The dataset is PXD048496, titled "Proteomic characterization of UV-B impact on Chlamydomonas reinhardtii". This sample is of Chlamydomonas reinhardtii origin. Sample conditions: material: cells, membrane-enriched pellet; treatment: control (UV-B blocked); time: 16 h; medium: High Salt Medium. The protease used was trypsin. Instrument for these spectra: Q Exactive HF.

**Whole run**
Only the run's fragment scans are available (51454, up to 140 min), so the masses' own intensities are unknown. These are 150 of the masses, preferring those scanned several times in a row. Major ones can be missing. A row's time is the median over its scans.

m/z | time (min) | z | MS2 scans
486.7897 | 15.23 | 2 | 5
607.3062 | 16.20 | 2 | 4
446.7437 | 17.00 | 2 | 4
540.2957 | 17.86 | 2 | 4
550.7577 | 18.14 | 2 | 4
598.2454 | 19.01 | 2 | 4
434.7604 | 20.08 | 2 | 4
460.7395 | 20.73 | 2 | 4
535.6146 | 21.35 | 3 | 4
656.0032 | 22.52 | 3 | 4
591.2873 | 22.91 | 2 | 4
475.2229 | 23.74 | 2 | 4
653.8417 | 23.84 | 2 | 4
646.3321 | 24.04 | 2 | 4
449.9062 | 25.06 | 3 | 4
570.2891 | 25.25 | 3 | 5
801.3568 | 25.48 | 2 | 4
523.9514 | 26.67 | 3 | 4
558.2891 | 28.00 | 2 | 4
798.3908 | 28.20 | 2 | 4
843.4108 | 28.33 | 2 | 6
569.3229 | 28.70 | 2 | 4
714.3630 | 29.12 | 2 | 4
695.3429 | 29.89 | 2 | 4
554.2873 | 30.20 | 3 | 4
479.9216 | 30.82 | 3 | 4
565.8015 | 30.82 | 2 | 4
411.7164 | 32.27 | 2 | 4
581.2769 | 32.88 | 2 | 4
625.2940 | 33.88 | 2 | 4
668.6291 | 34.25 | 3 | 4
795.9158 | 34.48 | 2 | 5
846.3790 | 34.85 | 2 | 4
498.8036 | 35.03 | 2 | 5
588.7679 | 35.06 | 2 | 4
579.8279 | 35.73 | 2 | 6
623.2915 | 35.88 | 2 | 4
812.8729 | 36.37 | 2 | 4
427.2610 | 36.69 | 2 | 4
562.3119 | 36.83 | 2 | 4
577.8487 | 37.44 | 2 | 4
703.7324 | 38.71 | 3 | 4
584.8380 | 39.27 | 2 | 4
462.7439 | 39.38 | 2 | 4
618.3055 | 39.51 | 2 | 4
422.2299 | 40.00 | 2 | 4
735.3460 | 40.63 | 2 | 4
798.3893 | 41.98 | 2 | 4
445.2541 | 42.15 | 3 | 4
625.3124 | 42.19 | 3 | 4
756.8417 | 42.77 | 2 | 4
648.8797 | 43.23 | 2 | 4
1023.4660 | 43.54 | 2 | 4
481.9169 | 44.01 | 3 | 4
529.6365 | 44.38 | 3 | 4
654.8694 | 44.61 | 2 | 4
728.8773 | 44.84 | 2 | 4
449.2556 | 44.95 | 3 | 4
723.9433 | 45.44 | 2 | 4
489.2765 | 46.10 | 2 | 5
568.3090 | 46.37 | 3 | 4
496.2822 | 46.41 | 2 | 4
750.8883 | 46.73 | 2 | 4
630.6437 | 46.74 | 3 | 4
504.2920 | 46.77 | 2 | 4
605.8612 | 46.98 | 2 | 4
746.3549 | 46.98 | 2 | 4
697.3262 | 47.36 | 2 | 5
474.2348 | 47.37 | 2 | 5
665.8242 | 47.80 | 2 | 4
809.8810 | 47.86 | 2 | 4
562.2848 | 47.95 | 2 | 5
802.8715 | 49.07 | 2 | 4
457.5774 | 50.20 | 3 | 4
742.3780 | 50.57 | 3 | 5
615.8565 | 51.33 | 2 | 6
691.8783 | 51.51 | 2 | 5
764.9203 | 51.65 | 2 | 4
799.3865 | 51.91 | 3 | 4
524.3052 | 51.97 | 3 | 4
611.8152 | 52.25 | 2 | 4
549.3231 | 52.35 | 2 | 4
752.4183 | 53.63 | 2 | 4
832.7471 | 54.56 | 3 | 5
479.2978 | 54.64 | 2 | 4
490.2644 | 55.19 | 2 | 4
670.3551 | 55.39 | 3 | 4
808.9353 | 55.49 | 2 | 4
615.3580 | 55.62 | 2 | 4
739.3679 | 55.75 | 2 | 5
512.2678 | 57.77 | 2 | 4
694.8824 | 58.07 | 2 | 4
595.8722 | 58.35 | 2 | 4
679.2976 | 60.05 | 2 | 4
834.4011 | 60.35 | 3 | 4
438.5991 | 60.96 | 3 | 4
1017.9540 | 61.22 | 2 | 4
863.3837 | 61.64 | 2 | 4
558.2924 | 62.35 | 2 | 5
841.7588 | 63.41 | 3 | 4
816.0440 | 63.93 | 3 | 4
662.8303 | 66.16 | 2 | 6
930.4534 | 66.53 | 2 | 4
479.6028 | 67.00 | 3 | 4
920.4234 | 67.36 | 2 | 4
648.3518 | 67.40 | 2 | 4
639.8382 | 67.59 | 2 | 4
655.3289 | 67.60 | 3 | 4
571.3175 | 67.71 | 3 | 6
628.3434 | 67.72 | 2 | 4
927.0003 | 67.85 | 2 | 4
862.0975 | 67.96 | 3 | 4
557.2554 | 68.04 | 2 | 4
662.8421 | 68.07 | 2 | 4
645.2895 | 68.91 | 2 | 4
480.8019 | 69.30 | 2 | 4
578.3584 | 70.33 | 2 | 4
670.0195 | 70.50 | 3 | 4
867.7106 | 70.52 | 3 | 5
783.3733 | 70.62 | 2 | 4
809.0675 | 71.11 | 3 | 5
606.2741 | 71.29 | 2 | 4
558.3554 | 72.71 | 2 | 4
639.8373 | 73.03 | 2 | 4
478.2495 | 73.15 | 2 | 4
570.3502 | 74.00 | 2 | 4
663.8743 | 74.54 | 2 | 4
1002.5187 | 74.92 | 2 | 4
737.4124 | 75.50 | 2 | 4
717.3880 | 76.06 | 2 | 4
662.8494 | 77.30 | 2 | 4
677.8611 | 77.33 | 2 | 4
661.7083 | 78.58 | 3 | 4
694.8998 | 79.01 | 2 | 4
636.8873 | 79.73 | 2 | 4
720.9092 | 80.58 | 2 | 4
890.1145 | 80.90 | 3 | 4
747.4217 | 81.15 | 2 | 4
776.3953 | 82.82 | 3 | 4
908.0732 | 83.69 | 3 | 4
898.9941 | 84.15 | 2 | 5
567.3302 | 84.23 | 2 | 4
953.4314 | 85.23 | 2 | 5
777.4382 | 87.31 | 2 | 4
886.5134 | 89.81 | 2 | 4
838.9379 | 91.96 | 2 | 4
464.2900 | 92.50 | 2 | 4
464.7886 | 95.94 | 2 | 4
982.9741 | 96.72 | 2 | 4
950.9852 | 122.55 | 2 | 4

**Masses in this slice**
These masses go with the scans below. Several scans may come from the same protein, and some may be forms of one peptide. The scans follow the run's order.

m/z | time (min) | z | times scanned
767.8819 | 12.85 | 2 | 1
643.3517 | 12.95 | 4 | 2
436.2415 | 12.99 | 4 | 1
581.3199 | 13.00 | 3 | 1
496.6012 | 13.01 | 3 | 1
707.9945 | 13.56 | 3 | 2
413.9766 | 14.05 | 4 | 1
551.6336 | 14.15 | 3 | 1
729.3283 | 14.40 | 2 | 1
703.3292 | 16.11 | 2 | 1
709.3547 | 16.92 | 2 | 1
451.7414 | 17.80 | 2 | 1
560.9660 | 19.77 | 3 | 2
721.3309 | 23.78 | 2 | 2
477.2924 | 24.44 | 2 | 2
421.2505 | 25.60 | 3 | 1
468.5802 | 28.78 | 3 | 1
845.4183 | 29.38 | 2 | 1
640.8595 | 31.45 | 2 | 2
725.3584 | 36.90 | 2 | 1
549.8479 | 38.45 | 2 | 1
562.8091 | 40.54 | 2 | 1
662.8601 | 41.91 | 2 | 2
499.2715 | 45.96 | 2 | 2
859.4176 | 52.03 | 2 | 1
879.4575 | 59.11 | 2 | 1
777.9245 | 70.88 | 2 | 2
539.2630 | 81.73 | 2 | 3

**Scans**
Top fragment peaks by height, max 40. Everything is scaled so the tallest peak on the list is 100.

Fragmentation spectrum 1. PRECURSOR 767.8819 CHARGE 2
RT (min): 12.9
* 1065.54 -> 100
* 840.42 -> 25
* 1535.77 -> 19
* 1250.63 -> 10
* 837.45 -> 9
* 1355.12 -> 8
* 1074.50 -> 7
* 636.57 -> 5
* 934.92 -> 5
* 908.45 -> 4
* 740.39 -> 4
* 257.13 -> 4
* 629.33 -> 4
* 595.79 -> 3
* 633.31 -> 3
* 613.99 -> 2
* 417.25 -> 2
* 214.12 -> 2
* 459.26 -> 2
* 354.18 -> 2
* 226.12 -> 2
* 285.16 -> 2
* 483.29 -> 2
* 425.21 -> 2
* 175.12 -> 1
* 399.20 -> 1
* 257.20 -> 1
Interpreted peaks: 1065.54: y9; 840.42: y7; 1250.63: y11; 629.33: y5; 417.25: y3; 214.12: b3; 354.18: QPQ internal; 226.12: QP internal; 285.16: b4; 175.12: y1
Suggested sequence: AAAAGQPQPNPDLER
Certainty: firm, 99%

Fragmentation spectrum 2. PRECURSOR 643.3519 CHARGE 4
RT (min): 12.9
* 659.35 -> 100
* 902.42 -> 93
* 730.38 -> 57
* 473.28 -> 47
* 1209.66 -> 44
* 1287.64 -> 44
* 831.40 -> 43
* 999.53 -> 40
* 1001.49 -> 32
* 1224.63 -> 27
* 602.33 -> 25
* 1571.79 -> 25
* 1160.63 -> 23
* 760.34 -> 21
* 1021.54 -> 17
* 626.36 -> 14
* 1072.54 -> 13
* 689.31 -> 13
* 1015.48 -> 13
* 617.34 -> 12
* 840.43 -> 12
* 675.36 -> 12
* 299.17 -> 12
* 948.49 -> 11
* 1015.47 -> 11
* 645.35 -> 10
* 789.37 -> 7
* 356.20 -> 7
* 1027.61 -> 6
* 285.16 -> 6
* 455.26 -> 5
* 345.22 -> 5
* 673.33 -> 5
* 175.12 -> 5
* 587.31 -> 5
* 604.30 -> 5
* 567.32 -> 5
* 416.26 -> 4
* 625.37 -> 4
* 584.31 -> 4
Interpreted peaks: 659.35: y7; 730.38: y8; 473.28: y5; 1209.66: y13; 999.53: b9; 602.33: y6; 675.36: PNTPHK internal; 299.17: b3; 345.22: y3; 175.12: y1; 416.26: y4
Suggested sequence: IGQIM(ox)KPNTPHKPLPATAGEGAVAR
Certainty: good, 90%

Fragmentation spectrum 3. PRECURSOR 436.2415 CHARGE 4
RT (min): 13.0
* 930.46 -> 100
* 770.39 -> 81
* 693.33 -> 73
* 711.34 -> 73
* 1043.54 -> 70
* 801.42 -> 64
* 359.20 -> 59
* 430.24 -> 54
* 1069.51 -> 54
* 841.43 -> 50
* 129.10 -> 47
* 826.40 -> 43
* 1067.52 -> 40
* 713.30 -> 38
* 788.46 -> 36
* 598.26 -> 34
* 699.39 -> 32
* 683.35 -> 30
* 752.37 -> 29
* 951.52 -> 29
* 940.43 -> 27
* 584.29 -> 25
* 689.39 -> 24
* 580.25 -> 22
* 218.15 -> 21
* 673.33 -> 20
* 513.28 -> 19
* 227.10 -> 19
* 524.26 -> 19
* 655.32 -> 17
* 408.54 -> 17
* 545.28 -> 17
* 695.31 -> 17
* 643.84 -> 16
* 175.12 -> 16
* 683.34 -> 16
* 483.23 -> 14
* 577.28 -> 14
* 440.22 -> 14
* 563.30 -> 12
Interpreted peaks: 930.46: y8; 1043.54: y9; 801.42: y7; 129.10: y1-H2O; 699.39: b7; 218.15: y2; 513.28: b10-NH3 2+; 643.84: y12 2+; 683.34: y6-NH3; 483.23: NRPD internal; 440.22: RPDA internal; 563.30: y10-NH3 2+
Suggested sequence: IDKVSGVIETNRPDAK
Certainty: good, 90%

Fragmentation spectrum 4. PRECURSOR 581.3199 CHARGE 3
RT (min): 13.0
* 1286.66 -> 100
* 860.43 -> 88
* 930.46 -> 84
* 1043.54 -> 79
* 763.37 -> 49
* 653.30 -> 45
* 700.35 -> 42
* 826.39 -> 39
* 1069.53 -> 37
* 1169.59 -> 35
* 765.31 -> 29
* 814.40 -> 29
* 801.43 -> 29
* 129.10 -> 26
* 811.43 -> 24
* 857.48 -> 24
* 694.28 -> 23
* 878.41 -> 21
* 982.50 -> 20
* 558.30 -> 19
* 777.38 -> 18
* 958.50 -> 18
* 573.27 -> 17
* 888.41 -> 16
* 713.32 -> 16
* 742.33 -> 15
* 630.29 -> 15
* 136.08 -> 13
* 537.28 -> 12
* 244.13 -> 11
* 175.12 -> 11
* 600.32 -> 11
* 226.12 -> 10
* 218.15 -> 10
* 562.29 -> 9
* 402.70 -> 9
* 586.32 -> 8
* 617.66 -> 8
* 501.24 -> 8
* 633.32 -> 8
The same neutral mass as scan 3, in a different charge state and at about the same time. Recurring here: scan 3's y2, y7, y8 and y9.
Interpreted peaks: 1286.66: y12; 930.46: y8; 1043.54: y9; 801.43: y7; 129.10: y1-H2O; 244.13: VSG internal; 600.32: y11 2+; 226.12: VSG-H2O internal; 218.15: y2
Suggested sequence: IDKVSGVIETNRPDAK
Certainty: good, 90%

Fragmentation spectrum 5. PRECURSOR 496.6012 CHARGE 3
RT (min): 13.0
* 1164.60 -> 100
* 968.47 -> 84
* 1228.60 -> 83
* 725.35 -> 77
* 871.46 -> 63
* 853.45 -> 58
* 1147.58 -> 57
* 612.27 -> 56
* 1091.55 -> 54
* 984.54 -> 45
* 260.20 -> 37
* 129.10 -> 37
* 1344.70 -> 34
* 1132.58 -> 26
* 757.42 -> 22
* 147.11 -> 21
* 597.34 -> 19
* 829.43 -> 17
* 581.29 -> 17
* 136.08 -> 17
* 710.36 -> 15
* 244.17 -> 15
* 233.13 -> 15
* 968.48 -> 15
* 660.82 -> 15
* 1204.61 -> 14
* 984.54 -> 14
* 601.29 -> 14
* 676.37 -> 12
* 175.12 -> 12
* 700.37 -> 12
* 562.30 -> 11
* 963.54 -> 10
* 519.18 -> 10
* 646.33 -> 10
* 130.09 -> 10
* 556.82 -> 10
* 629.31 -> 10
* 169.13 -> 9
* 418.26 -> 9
Interpreted peaks: 1164.60: b10-CH4SO; 1228.60: b10; 871.46: y7; 853.45: y7-H2O; 260.20: y2; 129.10: y1-H2O; 757.42: y6; 147.11: y1; 233.13: a2; 984.54: y8; 130.09: y1-NH3; 556.82: y9 2+
Suggested sequence: M(ox)LDKLNERPDLK
Certainty: firm, 99%

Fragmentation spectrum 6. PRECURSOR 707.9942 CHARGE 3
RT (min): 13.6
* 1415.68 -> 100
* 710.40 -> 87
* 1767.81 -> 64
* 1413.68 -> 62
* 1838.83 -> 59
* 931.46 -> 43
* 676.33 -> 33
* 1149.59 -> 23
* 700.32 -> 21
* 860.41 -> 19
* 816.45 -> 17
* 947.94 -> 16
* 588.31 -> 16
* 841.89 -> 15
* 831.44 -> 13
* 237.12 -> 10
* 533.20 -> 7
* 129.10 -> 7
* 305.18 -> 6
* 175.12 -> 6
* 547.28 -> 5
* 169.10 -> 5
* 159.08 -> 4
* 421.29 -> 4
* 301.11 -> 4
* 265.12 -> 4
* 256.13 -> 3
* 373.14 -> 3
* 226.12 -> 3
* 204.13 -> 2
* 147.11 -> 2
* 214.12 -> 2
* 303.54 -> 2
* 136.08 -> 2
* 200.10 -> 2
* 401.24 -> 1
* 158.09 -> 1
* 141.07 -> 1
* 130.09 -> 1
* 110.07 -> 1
Interpreted peaks: 1767.81: y18; 1838.83: y19; 931.46: y9; 860.41: y8; 588.31: y5; 129.10: y1-H2O; 305.18: y3; 159.08: a2; 256.13: a3; 204.13: y2; 147.11: y1; 130.09: y1-NH3
Suggested sequence: DAPASSSSSSADKAGTNPWTGK
Certainty: good, 90%

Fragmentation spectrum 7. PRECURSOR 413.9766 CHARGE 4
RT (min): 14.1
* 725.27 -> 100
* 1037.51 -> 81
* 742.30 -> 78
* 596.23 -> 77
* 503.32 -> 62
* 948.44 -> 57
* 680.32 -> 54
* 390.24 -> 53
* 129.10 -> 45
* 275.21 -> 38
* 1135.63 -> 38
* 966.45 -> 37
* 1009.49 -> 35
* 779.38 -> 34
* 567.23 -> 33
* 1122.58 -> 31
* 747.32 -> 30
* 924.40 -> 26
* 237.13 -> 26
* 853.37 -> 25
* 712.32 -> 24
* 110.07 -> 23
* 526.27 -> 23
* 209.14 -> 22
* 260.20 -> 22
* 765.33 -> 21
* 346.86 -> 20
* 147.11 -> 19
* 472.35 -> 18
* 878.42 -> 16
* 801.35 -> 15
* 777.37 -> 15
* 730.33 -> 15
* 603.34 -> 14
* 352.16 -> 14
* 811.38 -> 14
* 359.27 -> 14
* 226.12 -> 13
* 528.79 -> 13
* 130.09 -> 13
Interpreted peaks: 725.27: b6; 596.23: b5; 503.32: y4; 948.44: b8-H2O; 390.24: y3; 129.10: y1-H2O; 275.21: y2; 966.45: b8; 237.13: b2; 853.37: b7; 110.07: imm(H); 209.14: a2; 147.11: y1; 352.16: b3; 130.09: y1-NH3
Suggested sequence: HVDEDEKLALLDKK
Certainty: firm, 99%
Probable second peptide in the scan: TPHEYHLVLK (3+, m/z 412.90): 260.20: y2; 359.27: y3; 472.35: y4; 765.33: b6; 878.42: b7; 1135.63: y9

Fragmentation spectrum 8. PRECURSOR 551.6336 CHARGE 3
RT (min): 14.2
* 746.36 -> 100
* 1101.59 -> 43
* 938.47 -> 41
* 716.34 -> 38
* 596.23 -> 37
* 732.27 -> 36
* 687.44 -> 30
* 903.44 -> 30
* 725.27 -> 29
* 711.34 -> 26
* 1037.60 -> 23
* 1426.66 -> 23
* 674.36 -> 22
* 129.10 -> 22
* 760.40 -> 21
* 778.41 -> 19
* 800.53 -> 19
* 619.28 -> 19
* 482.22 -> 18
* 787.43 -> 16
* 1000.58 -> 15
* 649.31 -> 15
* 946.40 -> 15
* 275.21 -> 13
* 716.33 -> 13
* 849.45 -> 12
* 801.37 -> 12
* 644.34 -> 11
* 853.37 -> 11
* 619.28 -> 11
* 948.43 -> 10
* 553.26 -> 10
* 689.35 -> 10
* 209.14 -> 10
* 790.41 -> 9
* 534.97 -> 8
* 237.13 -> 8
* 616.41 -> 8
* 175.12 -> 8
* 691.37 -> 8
The same neutral mass as scan 7, at another charge and at about the same time. Shared peaks include scan 7's b2, b5, b6, b7 and y2.
Interpreted peaks: 596.23: b5; 687.44: y6; 725.27: b6; 129.10: y1-H2O; 800.53: y7; 275.21: y2; 853.37: b7; 948.43: b8-H2O; 209.14: a2; 237.13: b2; 616.41: y5
Suggested sequence: HVDEDEKLALLDKK
Certainty: firm, 99%
Probable second peptide in the scan: NLIDRPNDPHC(cam)FR (3+, m/z 551.94): 175.12: y1; 482.22: y3; 619.28: y4; 716.33: y5; 938.47: b8; 1426.66: y11

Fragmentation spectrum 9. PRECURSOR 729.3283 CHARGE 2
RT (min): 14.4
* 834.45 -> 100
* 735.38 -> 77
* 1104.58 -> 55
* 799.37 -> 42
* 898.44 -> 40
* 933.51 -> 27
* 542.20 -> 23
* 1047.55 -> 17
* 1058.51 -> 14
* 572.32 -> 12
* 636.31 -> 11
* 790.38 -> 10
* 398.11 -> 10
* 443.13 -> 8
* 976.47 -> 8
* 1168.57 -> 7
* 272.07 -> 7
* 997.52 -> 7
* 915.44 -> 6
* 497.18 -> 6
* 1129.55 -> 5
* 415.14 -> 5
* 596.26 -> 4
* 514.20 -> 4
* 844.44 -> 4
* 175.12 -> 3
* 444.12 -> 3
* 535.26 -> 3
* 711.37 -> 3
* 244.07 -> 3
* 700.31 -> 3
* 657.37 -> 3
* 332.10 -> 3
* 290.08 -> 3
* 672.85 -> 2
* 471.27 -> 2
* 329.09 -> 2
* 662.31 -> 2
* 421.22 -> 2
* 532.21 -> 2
Interpreted peaks: 834.45: y7-CH4SO; 735.38: y6-CH4SO; 1104.58: y10-CH4SO; 799.37: y6; 898.44: y7; 933.51: y8-CH4SO; 542.20: b5-H2O; 1047.55: y9-CH4SO; 572.32: y5-CH4SO; 636.31: y5; 443.13: b4-H2O; 1168.57: y10; 272.07: b2-H2O; 997.52: y8; 175.12: y1; 444.12: b4-NH3; 535.26: y4; 332.10: C(cam)GN internal; 290.08: b2; 471.27: y4-CH4SO; 329.09: b3-H2O; 421.22: y3
Suggested sequence: EC(cam)GNVVYTNVM(ox)R
Certainty: firm, 99%

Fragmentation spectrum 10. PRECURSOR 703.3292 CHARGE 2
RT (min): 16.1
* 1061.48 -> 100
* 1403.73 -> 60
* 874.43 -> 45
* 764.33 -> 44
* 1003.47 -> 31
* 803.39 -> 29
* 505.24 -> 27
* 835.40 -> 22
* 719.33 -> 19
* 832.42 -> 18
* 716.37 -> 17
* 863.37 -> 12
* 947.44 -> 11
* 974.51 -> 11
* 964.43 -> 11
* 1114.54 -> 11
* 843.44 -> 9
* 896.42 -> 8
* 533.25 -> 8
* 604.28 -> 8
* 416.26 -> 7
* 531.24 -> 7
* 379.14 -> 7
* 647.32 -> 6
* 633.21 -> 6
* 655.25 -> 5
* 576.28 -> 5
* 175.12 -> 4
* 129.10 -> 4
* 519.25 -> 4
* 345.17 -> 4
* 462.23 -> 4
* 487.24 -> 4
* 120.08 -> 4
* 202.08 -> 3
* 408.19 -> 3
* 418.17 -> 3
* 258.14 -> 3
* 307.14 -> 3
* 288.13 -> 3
Interpreted peaks: 1061.48: y9; 964.43: y8; 533.25: y4; 604.28: y5; 531.24: y9 2+; 175.12: y1; 345.17: b4; 258.14: b3
Suggested sequence: SGLSPTVC(cam)APC(cam)TR
Certainty: firm, 99%

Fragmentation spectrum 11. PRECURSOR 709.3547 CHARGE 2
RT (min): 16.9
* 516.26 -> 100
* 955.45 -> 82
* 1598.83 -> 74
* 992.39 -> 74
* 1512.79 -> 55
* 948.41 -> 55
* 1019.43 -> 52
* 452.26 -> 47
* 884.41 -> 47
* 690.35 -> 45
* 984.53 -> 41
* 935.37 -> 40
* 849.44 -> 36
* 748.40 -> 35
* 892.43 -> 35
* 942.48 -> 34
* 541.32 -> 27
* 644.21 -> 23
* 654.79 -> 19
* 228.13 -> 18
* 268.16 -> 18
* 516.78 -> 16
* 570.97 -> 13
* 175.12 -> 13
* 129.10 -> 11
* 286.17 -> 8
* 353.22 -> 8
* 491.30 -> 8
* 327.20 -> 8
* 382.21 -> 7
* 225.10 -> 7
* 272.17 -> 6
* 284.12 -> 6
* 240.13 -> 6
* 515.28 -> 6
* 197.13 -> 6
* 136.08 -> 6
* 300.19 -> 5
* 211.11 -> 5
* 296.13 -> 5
Interpreted peaks: 516.26: y4; 955.45: y9-CH4SO; 948.41: y8; 1019.43: y9; 452.26: y4-CH4SO; 884.41: y8-CH4SO; 268.16: b3-H2O; 175.12: y1; 286.17: b3; 272.17: y2; 300.19: SVL internal
Suggested sequence: VSVLASETDPM(ox)PR
Certainty: firm, 99%

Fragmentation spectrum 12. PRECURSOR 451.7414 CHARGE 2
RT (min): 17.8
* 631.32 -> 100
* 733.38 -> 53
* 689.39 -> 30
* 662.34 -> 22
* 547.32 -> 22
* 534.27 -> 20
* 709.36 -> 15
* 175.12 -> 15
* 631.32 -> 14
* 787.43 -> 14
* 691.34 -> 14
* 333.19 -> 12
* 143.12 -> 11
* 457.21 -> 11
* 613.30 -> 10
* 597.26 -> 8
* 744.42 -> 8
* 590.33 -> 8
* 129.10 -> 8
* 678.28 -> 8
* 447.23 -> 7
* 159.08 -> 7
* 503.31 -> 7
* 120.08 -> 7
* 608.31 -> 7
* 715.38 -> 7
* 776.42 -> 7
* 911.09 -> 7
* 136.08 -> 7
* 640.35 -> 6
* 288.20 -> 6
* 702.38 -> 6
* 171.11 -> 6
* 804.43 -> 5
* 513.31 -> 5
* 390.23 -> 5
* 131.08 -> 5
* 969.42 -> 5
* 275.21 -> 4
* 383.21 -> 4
Interpreted peaks: 534.27: y4; 631.32: y5; 333.19: y2; 613.30: y5-H2O; 129.10: y1-H2O; 447.23: y3; 159.08: b2; 131.08: a2
Suggested sequence: SALPSNWK
Certainty: firm, 99%

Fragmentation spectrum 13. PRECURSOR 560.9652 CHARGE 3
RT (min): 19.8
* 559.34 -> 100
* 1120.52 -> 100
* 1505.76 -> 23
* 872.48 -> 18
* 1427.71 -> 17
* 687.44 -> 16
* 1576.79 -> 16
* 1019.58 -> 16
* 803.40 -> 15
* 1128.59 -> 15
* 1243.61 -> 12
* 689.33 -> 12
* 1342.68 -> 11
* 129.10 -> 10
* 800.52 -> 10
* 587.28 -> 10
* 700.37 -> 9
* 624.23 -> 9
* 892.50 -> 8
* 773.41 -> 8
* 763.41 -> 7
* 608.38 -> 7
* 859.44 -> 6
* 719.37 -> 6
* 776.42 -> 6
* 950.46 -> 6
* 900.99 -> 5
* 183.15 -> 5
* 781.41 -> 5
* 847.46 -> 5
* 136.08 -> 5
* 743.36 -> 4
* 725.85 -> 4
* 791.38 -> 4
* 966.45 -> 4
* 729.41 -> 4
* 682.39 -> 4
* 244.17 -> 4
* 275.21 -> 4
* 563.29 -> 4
Interpreted peaks: 687.44: y6; 129.10: y1-H2O; 800.52: y7; 700.37: y12-NH3 2+; 624.23: b5; 275.21: y2
Suggested sequence: (fo)-HVDEDEKLALLDKK
Certainty: tentative, 40%
Alternative assignments: anything else [tentative, 60%]

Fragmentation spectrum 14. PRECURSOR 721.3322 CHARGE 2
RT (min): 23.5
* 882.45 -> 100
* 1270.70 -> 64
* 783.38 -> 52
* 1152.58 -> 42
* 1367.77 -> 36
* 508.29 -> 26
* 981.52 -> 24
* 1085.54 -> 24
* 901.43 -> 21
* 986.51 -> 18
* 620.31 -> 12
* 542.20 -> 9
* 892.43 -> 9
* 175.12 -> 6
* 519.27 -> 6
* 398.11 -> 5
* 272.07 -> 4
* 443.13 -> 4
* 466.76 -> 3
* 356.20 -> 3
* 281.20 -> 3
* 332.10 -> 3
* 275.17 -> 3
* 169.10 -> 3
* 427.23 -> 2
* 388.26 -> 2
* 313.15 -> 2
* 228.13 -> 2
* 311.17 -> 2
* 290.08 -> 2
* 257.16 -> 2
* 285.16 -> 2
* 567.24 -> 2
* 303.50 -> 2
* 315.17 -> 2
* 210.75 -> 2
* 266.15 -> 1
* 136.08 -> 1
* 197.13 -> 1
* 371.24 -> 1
Relative to scan 9, the neutral mass is about 15.99 Da lighter. The peaks in common include scan 9's b2 and y1. Shifted by that mass: scan 9's y4 to 519.27, y5 to 620.31, y6 to 783.38, y7 to 882.45, y8 to 981.52.
Interpreted peaks: 882.45: y7; 783.38: y6; 1152.58: y10; 981.52: y8; 620.31: y5; 542.20: b5-H2O; 175.12: y1; 519.27: y4; 272.07: b2-H2O; 443.13: b4-H2O; 332.10: C(cam)GN internal; 290.08: b2; 315.17: TNV internal; 136.08: imm(Y)
Suggested sequence: EC(cam)GNVVYTNVMR
Certainty: firm, 99%

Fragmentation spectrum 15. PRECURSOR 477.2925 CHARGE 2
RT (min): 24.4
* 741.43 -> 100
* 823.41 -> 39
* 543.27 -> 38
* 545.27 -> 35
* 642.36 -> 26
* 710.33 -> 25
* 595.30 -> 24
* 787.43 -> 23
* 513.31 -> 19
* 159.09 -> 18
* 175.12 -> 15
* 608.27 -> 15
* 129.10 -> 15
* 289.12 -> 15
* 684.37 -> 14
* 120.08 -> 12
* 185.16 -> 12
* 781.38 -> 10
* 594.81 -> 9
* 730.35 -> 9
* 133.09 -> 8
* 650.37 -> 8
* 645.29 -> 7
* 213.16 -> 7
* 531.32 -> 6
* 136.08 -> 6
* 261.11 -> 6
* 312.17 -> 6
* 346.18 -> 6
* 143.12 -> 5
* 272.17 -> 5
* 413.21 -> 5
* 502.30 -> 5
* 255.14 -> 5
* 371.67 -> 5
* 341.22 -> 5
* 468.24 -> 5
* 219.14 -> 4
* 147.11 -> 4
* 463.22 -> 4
Interpreted peaks: 741.43: y6; 642.36: y5; 513.31: y4; 175.12: y1; 185.16: a2; 213.16: b2; 272.17: y2; 255.14: y2-NH3
Suggested sequence: LVVELQPR
Certainty: firm, 99%

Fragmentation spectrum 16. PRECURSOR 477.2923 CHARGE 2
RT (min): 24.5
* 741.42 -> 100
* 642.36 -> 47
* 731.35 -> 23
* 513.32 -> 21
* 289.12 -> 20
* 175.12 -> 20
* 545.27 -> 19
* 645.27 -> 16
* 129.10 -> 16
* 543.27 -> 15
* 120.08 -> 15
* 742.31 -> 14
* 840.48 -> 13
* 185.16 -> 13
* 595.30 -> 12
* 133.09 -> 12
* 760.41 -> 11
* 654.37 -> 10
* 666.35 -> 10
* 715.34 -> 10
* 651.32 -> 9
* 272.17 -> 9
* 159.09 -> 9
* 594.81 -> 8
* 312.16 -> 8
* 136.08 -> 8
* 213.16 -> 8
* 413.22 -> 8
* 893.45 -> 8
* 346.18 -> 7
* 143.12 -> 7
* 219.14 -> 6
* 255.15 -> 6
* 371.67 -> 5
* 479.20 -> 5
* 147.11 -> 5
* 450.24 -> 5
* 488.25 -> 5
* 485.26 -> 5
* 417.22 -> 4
Same precursor as scan 15 and at about the same time. The peaks in common include scan 15's b2, y1, y2, y4, y5 and y6.
Interpreted peaks: 741.42: y6; 642.36: y5; 513.32: y4; 175.12: y1; 185.16: a2; 272.17: y2; 213.16: b2; 255.15: y2-NH3
Suggested sequence: LVVELQPR
Certainty: firm, 99%

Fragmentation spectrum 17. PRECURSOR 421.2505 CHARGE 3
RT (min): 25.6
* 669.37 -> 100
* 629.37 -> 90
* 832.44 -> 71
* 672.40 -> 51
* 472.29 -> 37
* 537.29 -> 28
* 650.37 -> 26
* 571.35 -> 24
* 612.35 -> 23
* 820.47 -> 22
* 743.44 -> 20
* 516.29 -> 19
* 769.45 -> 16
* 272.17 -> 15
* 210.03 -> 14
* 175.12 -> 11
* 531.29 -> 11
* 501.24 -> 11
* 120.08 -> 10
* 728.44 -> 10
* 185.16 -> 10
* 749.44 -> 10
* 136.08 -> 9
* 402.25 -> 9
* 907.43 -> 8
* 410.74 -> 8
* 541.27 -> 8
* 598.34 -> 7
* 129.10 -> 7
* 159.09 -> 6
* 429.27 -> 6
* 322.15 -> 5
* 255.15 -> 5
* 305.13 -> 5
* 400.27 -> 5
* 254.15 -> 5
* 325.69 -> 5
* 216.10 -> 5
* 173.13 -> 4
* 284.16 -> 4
Interpreted peaks: 537.29: y4; 650.37: y5; 820.47: y7; 272.17: y2; 175.12: y1; 749.44: y6; 410.74: y7 2+; 255.15: y2-NH3; 325.69: y5 2+; 216.10: b2
Suggested sequence: TNIIAVIHQPR
Certainty: firm, 99%

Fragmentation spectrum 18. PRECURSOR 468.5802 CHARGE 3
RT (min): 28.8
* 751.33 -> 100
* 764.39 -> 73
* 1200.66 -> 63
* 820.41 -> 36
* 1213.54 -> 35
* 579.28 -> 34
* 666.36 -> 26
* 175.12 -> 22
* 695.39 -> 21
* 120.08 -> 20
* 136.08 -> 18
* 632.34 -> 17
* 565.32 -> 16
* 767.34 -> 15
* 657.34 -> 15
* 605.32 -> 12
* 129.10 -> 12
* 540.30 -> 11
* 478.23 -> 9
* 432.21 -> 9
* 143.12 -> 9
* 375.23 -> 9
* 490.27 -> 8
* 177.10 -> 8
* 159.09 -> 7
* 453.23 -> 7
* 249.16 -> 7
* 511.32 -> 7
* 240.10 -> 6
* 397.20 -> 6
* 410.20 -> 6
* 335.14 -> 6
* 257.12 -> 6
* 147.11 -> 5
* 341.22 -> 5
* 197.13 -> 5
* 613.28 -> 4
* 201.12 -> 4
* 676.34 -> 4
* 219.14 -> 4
Interpreted peaks: 751.33: y6; 579.28: y4; 175.12: y1; 120.08: imm(F); 540.30: b5; 432.21: y3; 341.22: b3
Suggested sequence: VIQQALGDFQER
Certainty: firm, 99%

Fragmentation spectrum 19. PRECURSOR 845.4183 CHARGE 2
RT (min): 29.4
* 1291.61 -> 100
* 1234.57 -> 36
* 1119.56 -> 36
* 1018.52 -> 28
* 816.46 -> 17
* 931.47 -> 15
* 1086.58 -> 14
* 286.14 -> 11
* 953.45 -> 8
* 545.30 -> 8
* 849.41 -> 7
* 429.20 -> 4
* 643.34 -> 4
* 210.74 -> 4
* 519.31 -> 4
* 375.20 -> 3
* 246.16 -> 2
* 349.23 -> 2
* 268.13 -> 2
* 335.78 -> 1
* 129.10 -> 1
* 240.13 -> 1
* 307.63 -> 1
Interpreted peaks: 1291.61: y13; 1234.57: y12; 1119.56: y11; 1018.52: y10; 816.46: y8; 931.47: y9; 286.14: b3; 545.30: y5; 375.20: y3; 246.16: y2; 268.13: b3-H2O
Suggested sequence: VDALGDTSDATVGIEAR
Certainty: firm, 99%

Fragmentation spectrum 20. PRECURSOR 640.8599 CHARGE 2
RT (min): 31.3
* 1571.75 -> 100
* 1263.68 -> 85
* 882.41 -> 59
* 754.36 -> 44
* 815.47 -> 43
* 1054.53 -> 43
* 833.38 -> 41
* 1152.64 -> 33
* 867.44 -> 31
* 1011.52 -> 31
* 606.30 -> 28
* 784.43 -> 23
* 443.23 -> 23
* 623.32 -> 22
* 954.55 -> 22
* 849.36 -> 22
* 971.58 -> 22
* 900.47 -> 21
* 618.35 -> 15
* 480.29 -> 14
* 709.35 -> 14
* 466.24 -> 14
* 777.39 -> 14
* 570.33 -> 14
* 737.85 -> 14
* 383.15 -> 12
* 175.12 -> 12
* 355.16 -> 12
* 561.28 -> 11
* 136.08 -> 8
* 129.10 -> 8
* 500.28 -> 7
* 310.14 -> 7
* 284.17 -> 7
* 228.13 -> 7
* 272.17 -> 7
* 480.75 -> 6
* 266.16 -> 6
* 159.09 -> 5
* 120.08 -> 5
Interpreted peaks: 1011.52: y8; 954.55: b8-NH3; 971.58: b8; 466.24: y3; 570.33: b5-NH3; 136.08: imm(Y); 310.14: y2; 120.08: imm(F)
Suggested sequence: RLAVFIDRYQ
Certainty: good, 90%

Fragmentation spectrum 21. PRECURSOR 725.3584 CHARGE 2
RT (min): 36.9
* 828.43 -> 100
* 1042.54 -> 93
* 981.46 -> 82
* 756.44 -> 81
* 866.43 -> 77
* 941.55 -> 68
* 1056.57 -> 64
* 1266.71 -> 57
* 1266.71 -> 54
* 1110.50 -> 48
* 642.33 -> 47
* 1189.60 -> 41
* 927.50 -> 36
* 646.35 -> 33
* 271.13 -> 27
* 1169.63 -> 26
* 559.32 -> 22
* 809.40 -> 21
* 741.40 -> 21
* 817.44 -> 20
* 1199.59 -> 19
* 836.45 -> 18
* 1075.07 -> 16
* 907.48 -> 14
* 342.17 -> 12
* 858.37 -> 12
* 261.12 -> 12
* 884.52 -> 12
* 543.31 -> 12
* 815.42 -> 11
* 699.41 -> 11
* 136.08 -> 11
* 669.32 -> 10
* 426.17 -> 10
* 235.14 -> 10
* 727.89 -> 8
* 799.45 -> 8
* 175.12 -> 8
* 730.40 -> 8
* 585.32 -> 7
Interpreted peaks: 1042.54: y9; 1189.60: y10; 927.50: y8-H2O; 817.44: y7; 261.12: b2; 730.40: y6
Suggested sequence: (ac)-AFM(ox)PQSIQDVQK
Certainty: good, 90%

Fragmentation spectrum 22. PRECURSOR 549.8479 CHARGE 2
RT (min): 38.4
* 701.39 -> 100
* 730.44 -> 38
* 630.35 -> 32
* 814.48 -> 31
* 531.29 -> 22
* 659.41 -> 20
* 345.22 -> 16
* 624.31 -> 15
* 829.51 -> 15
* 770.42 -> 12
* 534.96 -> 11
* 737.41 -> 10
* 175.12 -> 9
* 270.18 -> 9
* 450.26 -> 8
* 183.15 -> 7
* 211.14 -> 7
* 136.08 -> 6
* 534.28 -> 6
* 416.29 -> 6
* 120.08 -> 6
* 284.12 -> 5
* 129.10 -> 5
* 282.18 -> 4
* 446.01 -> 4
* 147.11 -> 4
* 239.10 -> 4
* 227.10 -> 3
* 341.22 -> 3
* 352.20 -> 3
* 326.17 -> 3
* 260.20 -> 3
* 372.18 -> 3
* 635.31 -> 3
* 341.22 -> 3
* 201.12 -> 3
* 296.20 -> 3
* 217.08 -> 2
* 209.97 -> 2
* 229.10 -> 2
Interpreted peaks: 730.44: y8; 659.41: y7; 829.51: y9; 270.18: b3; 416.29: y4; 129.10: a2; 147.11: y1; 341.22: GLVA internal; 260.20: y2
Suggested sequence: VGLVAGSVGVLK
Certainty: firm, 99%
Probable second peptide in the scan: ADPLAVADLGR (2+, m/z 549.30): 175.12: y1; 284.12: b3; 345.22: y3; 531.29: y5; 630.35: y6; 701.39: y7; 814.48: y8

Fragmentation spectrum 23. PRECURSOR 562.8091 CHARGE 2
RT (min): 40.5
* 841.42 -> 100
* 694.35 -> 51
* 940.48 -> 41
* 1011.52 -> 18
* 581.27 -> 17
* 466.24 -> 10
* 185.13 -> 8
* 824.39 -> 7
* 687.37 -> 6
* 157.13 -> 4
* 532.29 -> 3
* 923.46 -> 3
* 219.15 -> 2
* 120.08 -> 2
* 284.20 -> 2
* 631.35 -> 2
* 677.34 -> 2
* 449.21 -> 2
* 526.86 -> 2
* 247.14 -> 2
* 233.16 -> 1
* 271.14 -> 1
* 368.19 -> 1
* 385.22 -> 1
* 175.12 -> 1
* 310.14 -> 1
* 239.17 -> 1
Against scan 20, this peptide measures about 156.10 Da lighter. The peaks in common include that scan's y2, y3 and y8.
Interpreted peaks: 841.42: y6; 694.35: y5; 940.48: y7; 1011.52: y8; 581.27: y4; 466.24: y3; 185.13: b2; 824.39: y6-NH3; 157.13: a2; 532.29: FIDR internal; 923.46: y7-NH3; 219.15: VF-CO internal; 120.08: imm(F); 284.20: b3; 449.21: y3-NH3; 247.14: VF internal; 385.22: IDR internal; 310.14: y2
Suggested sequence: LAVFIDRYQ
Certainty: firm, 99%

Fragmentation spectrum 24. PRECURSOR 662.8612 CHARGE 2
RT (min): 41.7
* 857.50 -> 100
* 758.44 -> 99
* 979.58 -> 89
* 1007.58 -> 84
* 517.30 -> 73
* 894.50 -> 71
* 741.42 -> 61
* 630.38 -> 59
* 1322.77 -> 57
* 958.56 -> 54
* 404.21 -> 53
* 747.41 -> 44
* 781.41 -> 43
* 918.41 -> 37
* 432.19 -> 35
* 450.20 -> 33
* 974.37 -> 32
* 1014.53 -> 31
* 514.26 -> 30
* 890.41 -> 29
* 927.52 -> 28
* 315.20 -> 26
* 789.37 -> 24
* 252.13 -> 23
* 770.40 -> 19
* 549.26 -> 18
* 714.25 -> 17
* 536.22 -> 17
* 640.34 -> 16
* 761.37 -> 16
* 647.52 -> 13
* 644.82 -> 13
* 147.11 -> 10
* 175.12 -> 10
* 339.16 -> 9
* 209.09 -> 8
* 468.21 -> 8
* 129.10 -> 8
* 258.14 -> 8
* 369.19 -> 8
Interpreted peaks: 857.50: y8; 758.44: y7; 517.30: y5; 741.42: y7-NH3; 630.38: y6; 958.56: y9; 404.21: y4; 450.20: b5-H2O; 252.13: a3; 549.26: b6-H2O; 147.11: y1; 209.09: b2; 468.21: b5; 129.10: y1-H2O; 258.14: y2-H2O
Suggested sequence: (pyro)-QPASTVQILGAEK
Certainty: firm, 99%

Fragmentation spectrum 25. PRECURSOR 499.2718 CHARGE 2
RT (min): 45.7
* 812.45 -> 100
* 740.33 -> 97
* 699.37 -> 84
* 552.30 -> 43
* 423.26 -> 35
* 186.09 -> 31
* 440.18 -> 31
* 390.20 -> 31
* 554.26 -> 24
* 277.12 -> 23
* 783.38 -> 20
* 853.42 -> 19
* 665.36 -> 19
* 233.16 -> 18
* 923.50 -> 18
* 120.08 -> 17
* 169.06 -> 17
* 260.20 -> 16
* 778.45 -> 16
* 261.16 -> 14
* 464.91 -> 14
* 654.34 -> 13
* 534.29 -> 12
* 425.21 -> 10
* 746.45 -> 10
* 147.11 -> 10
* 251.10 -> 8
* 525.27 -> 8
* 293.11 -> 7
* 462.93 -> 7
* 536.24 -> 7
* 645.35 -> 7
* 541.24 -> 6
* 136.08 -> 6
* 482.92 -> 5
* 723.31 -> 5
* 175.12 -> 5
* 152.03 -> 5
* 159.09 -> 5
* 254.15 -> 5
Interpreted peaks: 812.45: y6; 699.37: y5; 552.30: y4; 423.26: y3; 186.09: b2; 440.18: FEY internal; 390.20: LFE internal; 277.12: FE internal; 233.16: LF-CO internal; 120.08: imm(F); 169.06: b2-NH3; 260.20: y2; 261.16: LF internal; 534.29: y4-H2O; 147.11: y1; 293.11: EY internal; 136.08: imm(Y)
Suggested sequence: GQLFEYLK
Certainty: firm, 99%

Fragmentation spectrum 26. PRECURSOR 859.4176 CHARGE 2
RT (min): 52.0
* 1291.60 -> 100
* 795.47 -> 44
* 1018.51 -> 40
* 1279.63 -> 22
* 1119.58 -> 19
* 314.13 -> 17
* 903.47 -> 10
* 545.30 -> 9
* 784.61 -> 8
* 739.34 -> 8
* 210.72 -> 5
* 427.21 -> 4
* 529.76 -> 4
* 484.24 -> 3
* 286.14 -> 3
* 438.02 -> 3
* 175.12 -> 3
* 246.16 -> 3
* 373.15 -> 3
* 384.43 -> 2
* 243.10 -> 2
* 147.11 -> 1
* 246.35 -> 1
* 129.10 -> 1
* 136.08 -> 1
Compared with scan 19, this peptide measures about 28.00 Da heavier. Shared peaks include that scan's y2, y5, y10, y11 and y13. Shifted by that mass: scan 19's b3 to 314.13.
Interpreted peaks: 1291.60: y13; 1018.51: y10; 1119.58: y11; 314.13: b3; 545.30: y5; 427.21: b4; 484.24: b5; 286.14: a3; 175.12: y1; 246.16: y2; 243.10: b2
Suggested sequence: (fo)-VDALGDTSDATVGIEAR
Certainty: good, 85%
Alternative assignments: anything else [speculative, 15%]

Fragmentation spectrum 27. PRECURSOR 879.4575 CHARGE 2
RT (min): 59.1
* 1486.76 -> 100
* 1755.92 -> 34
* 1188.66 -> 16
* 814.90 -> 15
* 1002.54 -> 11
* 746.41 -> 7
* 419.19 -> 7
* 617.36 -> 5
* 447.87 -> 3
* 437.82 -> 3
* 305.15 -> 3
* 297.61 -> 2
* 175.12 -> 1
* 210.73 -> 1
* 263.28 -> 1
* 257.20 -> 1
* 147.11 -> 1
Interpreted peaks: 1486.76: y12; 1188.66: y9; 1002.54: y8; 746.41: y6; 617.36: y5; 175.12: y1
Suggested sequence: SALPSNWKQELESLR
Certainty: good, 90%

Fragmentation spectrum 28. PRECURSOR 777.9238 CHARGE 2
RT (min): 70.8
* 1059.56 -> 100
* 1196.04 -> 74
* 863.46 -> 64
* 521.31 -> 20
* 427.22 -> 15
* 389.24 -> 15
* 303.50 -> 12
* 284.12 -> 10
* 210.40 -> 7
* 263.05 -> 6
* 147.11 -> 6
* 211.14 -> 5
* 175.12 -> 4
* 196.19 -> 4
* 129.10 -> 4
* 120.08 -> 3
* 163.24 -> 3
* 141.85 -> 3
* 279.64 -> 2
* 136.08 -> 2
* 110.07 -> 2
Interpreted peaks: 1059.56: y9; 863.46: y7; 389.24: y3; 284.12: PEG internal; 147.11: y1; 211.14: b2; 129.10: y1-H2O; 120.08: imm(F)
Suggested sequence: LPEGVPVPTEFLEK
Certainty: good, 90%

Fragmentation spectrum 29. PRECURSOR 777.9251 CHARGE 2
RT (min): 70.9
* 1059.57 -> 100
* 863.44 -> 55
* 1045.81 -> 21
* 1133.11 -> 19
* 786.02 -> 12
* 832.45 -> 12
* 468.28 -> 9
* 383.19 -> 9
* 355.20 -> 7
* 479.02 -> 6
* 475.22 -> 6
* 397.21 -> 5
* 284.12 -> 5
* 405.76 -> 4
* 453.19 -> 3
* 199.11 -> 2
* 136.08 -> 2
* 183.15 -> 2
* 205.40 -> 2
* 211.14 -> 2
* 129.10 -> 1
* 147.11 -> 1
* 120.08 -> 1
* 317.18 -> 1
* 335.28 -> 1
Same precursor as scan 28 and at about the same time. The peaks in common include that scan's b2, y1, y7 and y9.
Interpreted peaks: 1059.57: y9; 863.44: y7; 383.19: PEGV internal; 397.21: b4; 284.12: PEG internal; 199.11: PT internal; 183.15: a2; 211.14: b2; 129.10: y1-H2O; 147.11: y1; 120.08: imm(F)
Suggested sequence: LPEGVPVPTEFLEK
Certainty: good, 90%

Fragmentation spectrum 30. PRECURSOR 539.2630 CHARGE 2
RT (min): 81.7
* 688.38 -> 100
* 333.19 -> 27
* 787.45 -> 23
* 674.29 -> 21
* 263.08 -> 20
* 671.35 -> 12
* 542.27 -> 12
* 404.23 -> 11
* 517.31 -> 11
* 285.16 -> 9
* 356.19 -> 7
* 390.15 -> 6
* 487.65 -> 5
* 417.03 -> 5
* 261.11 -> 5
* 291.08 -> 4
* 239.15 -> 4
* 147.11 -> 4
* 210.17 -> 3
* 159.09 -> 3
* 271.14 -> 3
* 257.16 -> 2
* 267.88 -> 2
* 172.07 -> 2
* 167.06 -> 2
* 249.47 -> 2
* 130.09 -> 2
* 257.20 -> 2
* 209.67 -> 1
Interpreted peaks: 688.38: y6; 333.19: y2; 787.45: y7; 674.29: b6; 263.08: a2; 671.35: y6-NH3; 404.23: y3; 517.31: y4; 285.16: GNL internal; 356.19: GNLA internal; 390.15: b3; 291.08: b2; 147.11: y1; 159.09: imm(W); 271.14: VGN internal; 172.07: GN internal; 130.09: y1-NH3
Suggested sequence: C(pyrocam)FVGNLAWK
Certainty: fair, 75%
Alternative assignments: anything else [speculative, 25%]

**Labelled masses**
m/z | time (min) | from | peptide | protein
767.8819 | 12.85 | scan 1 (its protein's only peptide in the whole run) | AAAAGQPQPNPDLER | Phospholipid-transporting ATPase (A0A2K3CT80) (rests on one peptide)
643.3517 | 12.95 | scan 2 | IGQIM(ox)KPNTPHKPLPATAGEGAVAR | Succinate dehydrogenase [ubiquinone] flavoprotein subunit, mitochondrial (A8HP06)
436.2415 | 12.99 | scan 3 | IDKVSGVIETNRPDAK | 26S proteasome regulatory subunit RPN7 (A0A2K3D0E5)
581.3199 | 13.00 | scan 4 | IDKVSGVIETNRPDAK | 26S proteasome regulatory subunit RPN7 (A0A2K3D0E5)
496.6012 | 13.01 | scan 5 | M(ox)LDKLNERPDLK | Uncharacterized protein (A8J843)
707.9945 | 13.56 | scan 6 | DAPASSSSSSADKAGTNPWTGK | Uncharacterized protein (A0A2K3DA85)
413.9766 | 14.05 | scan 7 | HVDEDEKLALLDKK | Nop domain-containing protein (A0A2K3DAI9)
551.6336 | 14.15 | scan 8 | HVDEDEKLALLDKK | Nop domain-containing protein (A0A2K3DAI9)
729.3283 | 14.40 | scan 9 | EC(cam)GNVVYTNVM(ox)R | GBP1
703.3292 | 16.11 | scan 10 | SGLSPTVC(cam)APC(cam)TR | ABC transporter domain-containing protein (A0A2K3DT81)
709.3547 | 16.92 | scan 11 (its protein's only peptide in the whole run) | VSVLASETDPM(ox)PR | YdbS-like PH domain-containing protein (A0A2K3E6F2) (rests on one peptide)
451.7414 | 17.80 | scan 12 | SALPSNWK | Uncharacterized protein (A0A2K3DA85)
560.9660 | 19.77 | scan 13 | (fo)-HVDEDEKLALLDKK (only a guess) | Nop domain-containing protein (A0A2K3DAI9), if the peptide is right
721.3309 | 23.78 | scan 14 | EC(cam)GNVVYTNVMR | GBP1
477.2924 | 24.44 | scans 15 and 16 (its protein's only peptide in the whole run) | LVVELQPR | Uncharacterized protein (A0A2K3DZ30) (rests on one peptide)
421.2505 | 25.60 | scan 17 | TNIIAVIHQPR | ABC transporter domain-containing protein (A0A2K3DT81)
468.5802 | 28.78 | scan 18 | VIQQALGDFQER | Uncharacterized protein (A8IYJ5)
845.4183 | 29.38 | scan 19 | VDALGDTSDATVGIEAR | Nop domain-containing protein (A0A2K3DAI9)
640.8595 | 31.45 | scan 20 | RLAVFIDRYQ | GBP1
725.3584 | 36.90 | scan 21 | (ac)-AFM(ox)PQSIQDVQK | Uncharacterized protein (A8IYJ5)
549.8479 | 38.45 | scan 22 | VGLVAGSVGVLK | Acyl-coenzyme A oxidase (A0A2K3DRX6)
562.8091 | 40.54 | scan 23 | LAVFIDRYQ | GBP1
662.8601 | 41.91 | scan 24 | (pyro)-QPASTVQILGAEK | Nop domain-containing protein (A0A2K3DAI9)
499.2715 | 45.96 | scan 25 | GQLFEYLK | Nop domain-containing protein (A0A2K3DAI9)
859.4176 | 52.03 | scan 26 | (fo)-VDALGDTSDATVGIEAR | Nop domain-containing protein (A0A2K3DAI9)
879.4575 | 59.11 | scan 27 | SALPSNWKQELESLR | Uncharacterized protein (A0A2K3DA85)
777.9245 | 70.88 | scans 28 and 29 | LPEGVPVPTEFLEK | STAS domain-containing protein (A0A2K3DF23)
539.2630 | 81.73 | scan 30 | C(pyrocam)FVGNLAWK (uncertain) | GBP1, if the peptide is right

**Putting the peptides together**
- Scans 6, 12 and 27: 3 peptides of Uncharacterized protein (CHLRE_10g436550v5, A0A2K3DA85). These scans cover residues 120-134 and 278-299 of its 317 residues.
- Scans 7, 8, 19, 24, 25 and 26: 4 peptides of Nop domain-containing protein (CHLRE_10g441400v5, A0A2K3DAI9). These scans cover residues 79-92, 268-275, 310-322 and 371-387 of its 508 residues. Scan 13 may belong here too.
- Scans 9, 14, 20 and 23: 3 peptides of Gbp1p (GBP1, Q39568). These scans cover residues 33-44 and 212-221 of its 221 residues. Scan 30 may belong here too.
- Scans 10 and 17: 2 peptides of ABC transporter domain-containing protein (CHLRE_05g241350v5, A0A2K3DT81). These scans cover residues 121-133 and 776-786 of its 1571 residues.
- Scans 18 and 21: 2 peptides of Uncharacterized protein (CHLRE_12g551900v5, A8IYJ5). These scans cover residues 2-13 and 68-79 of its 140 residues.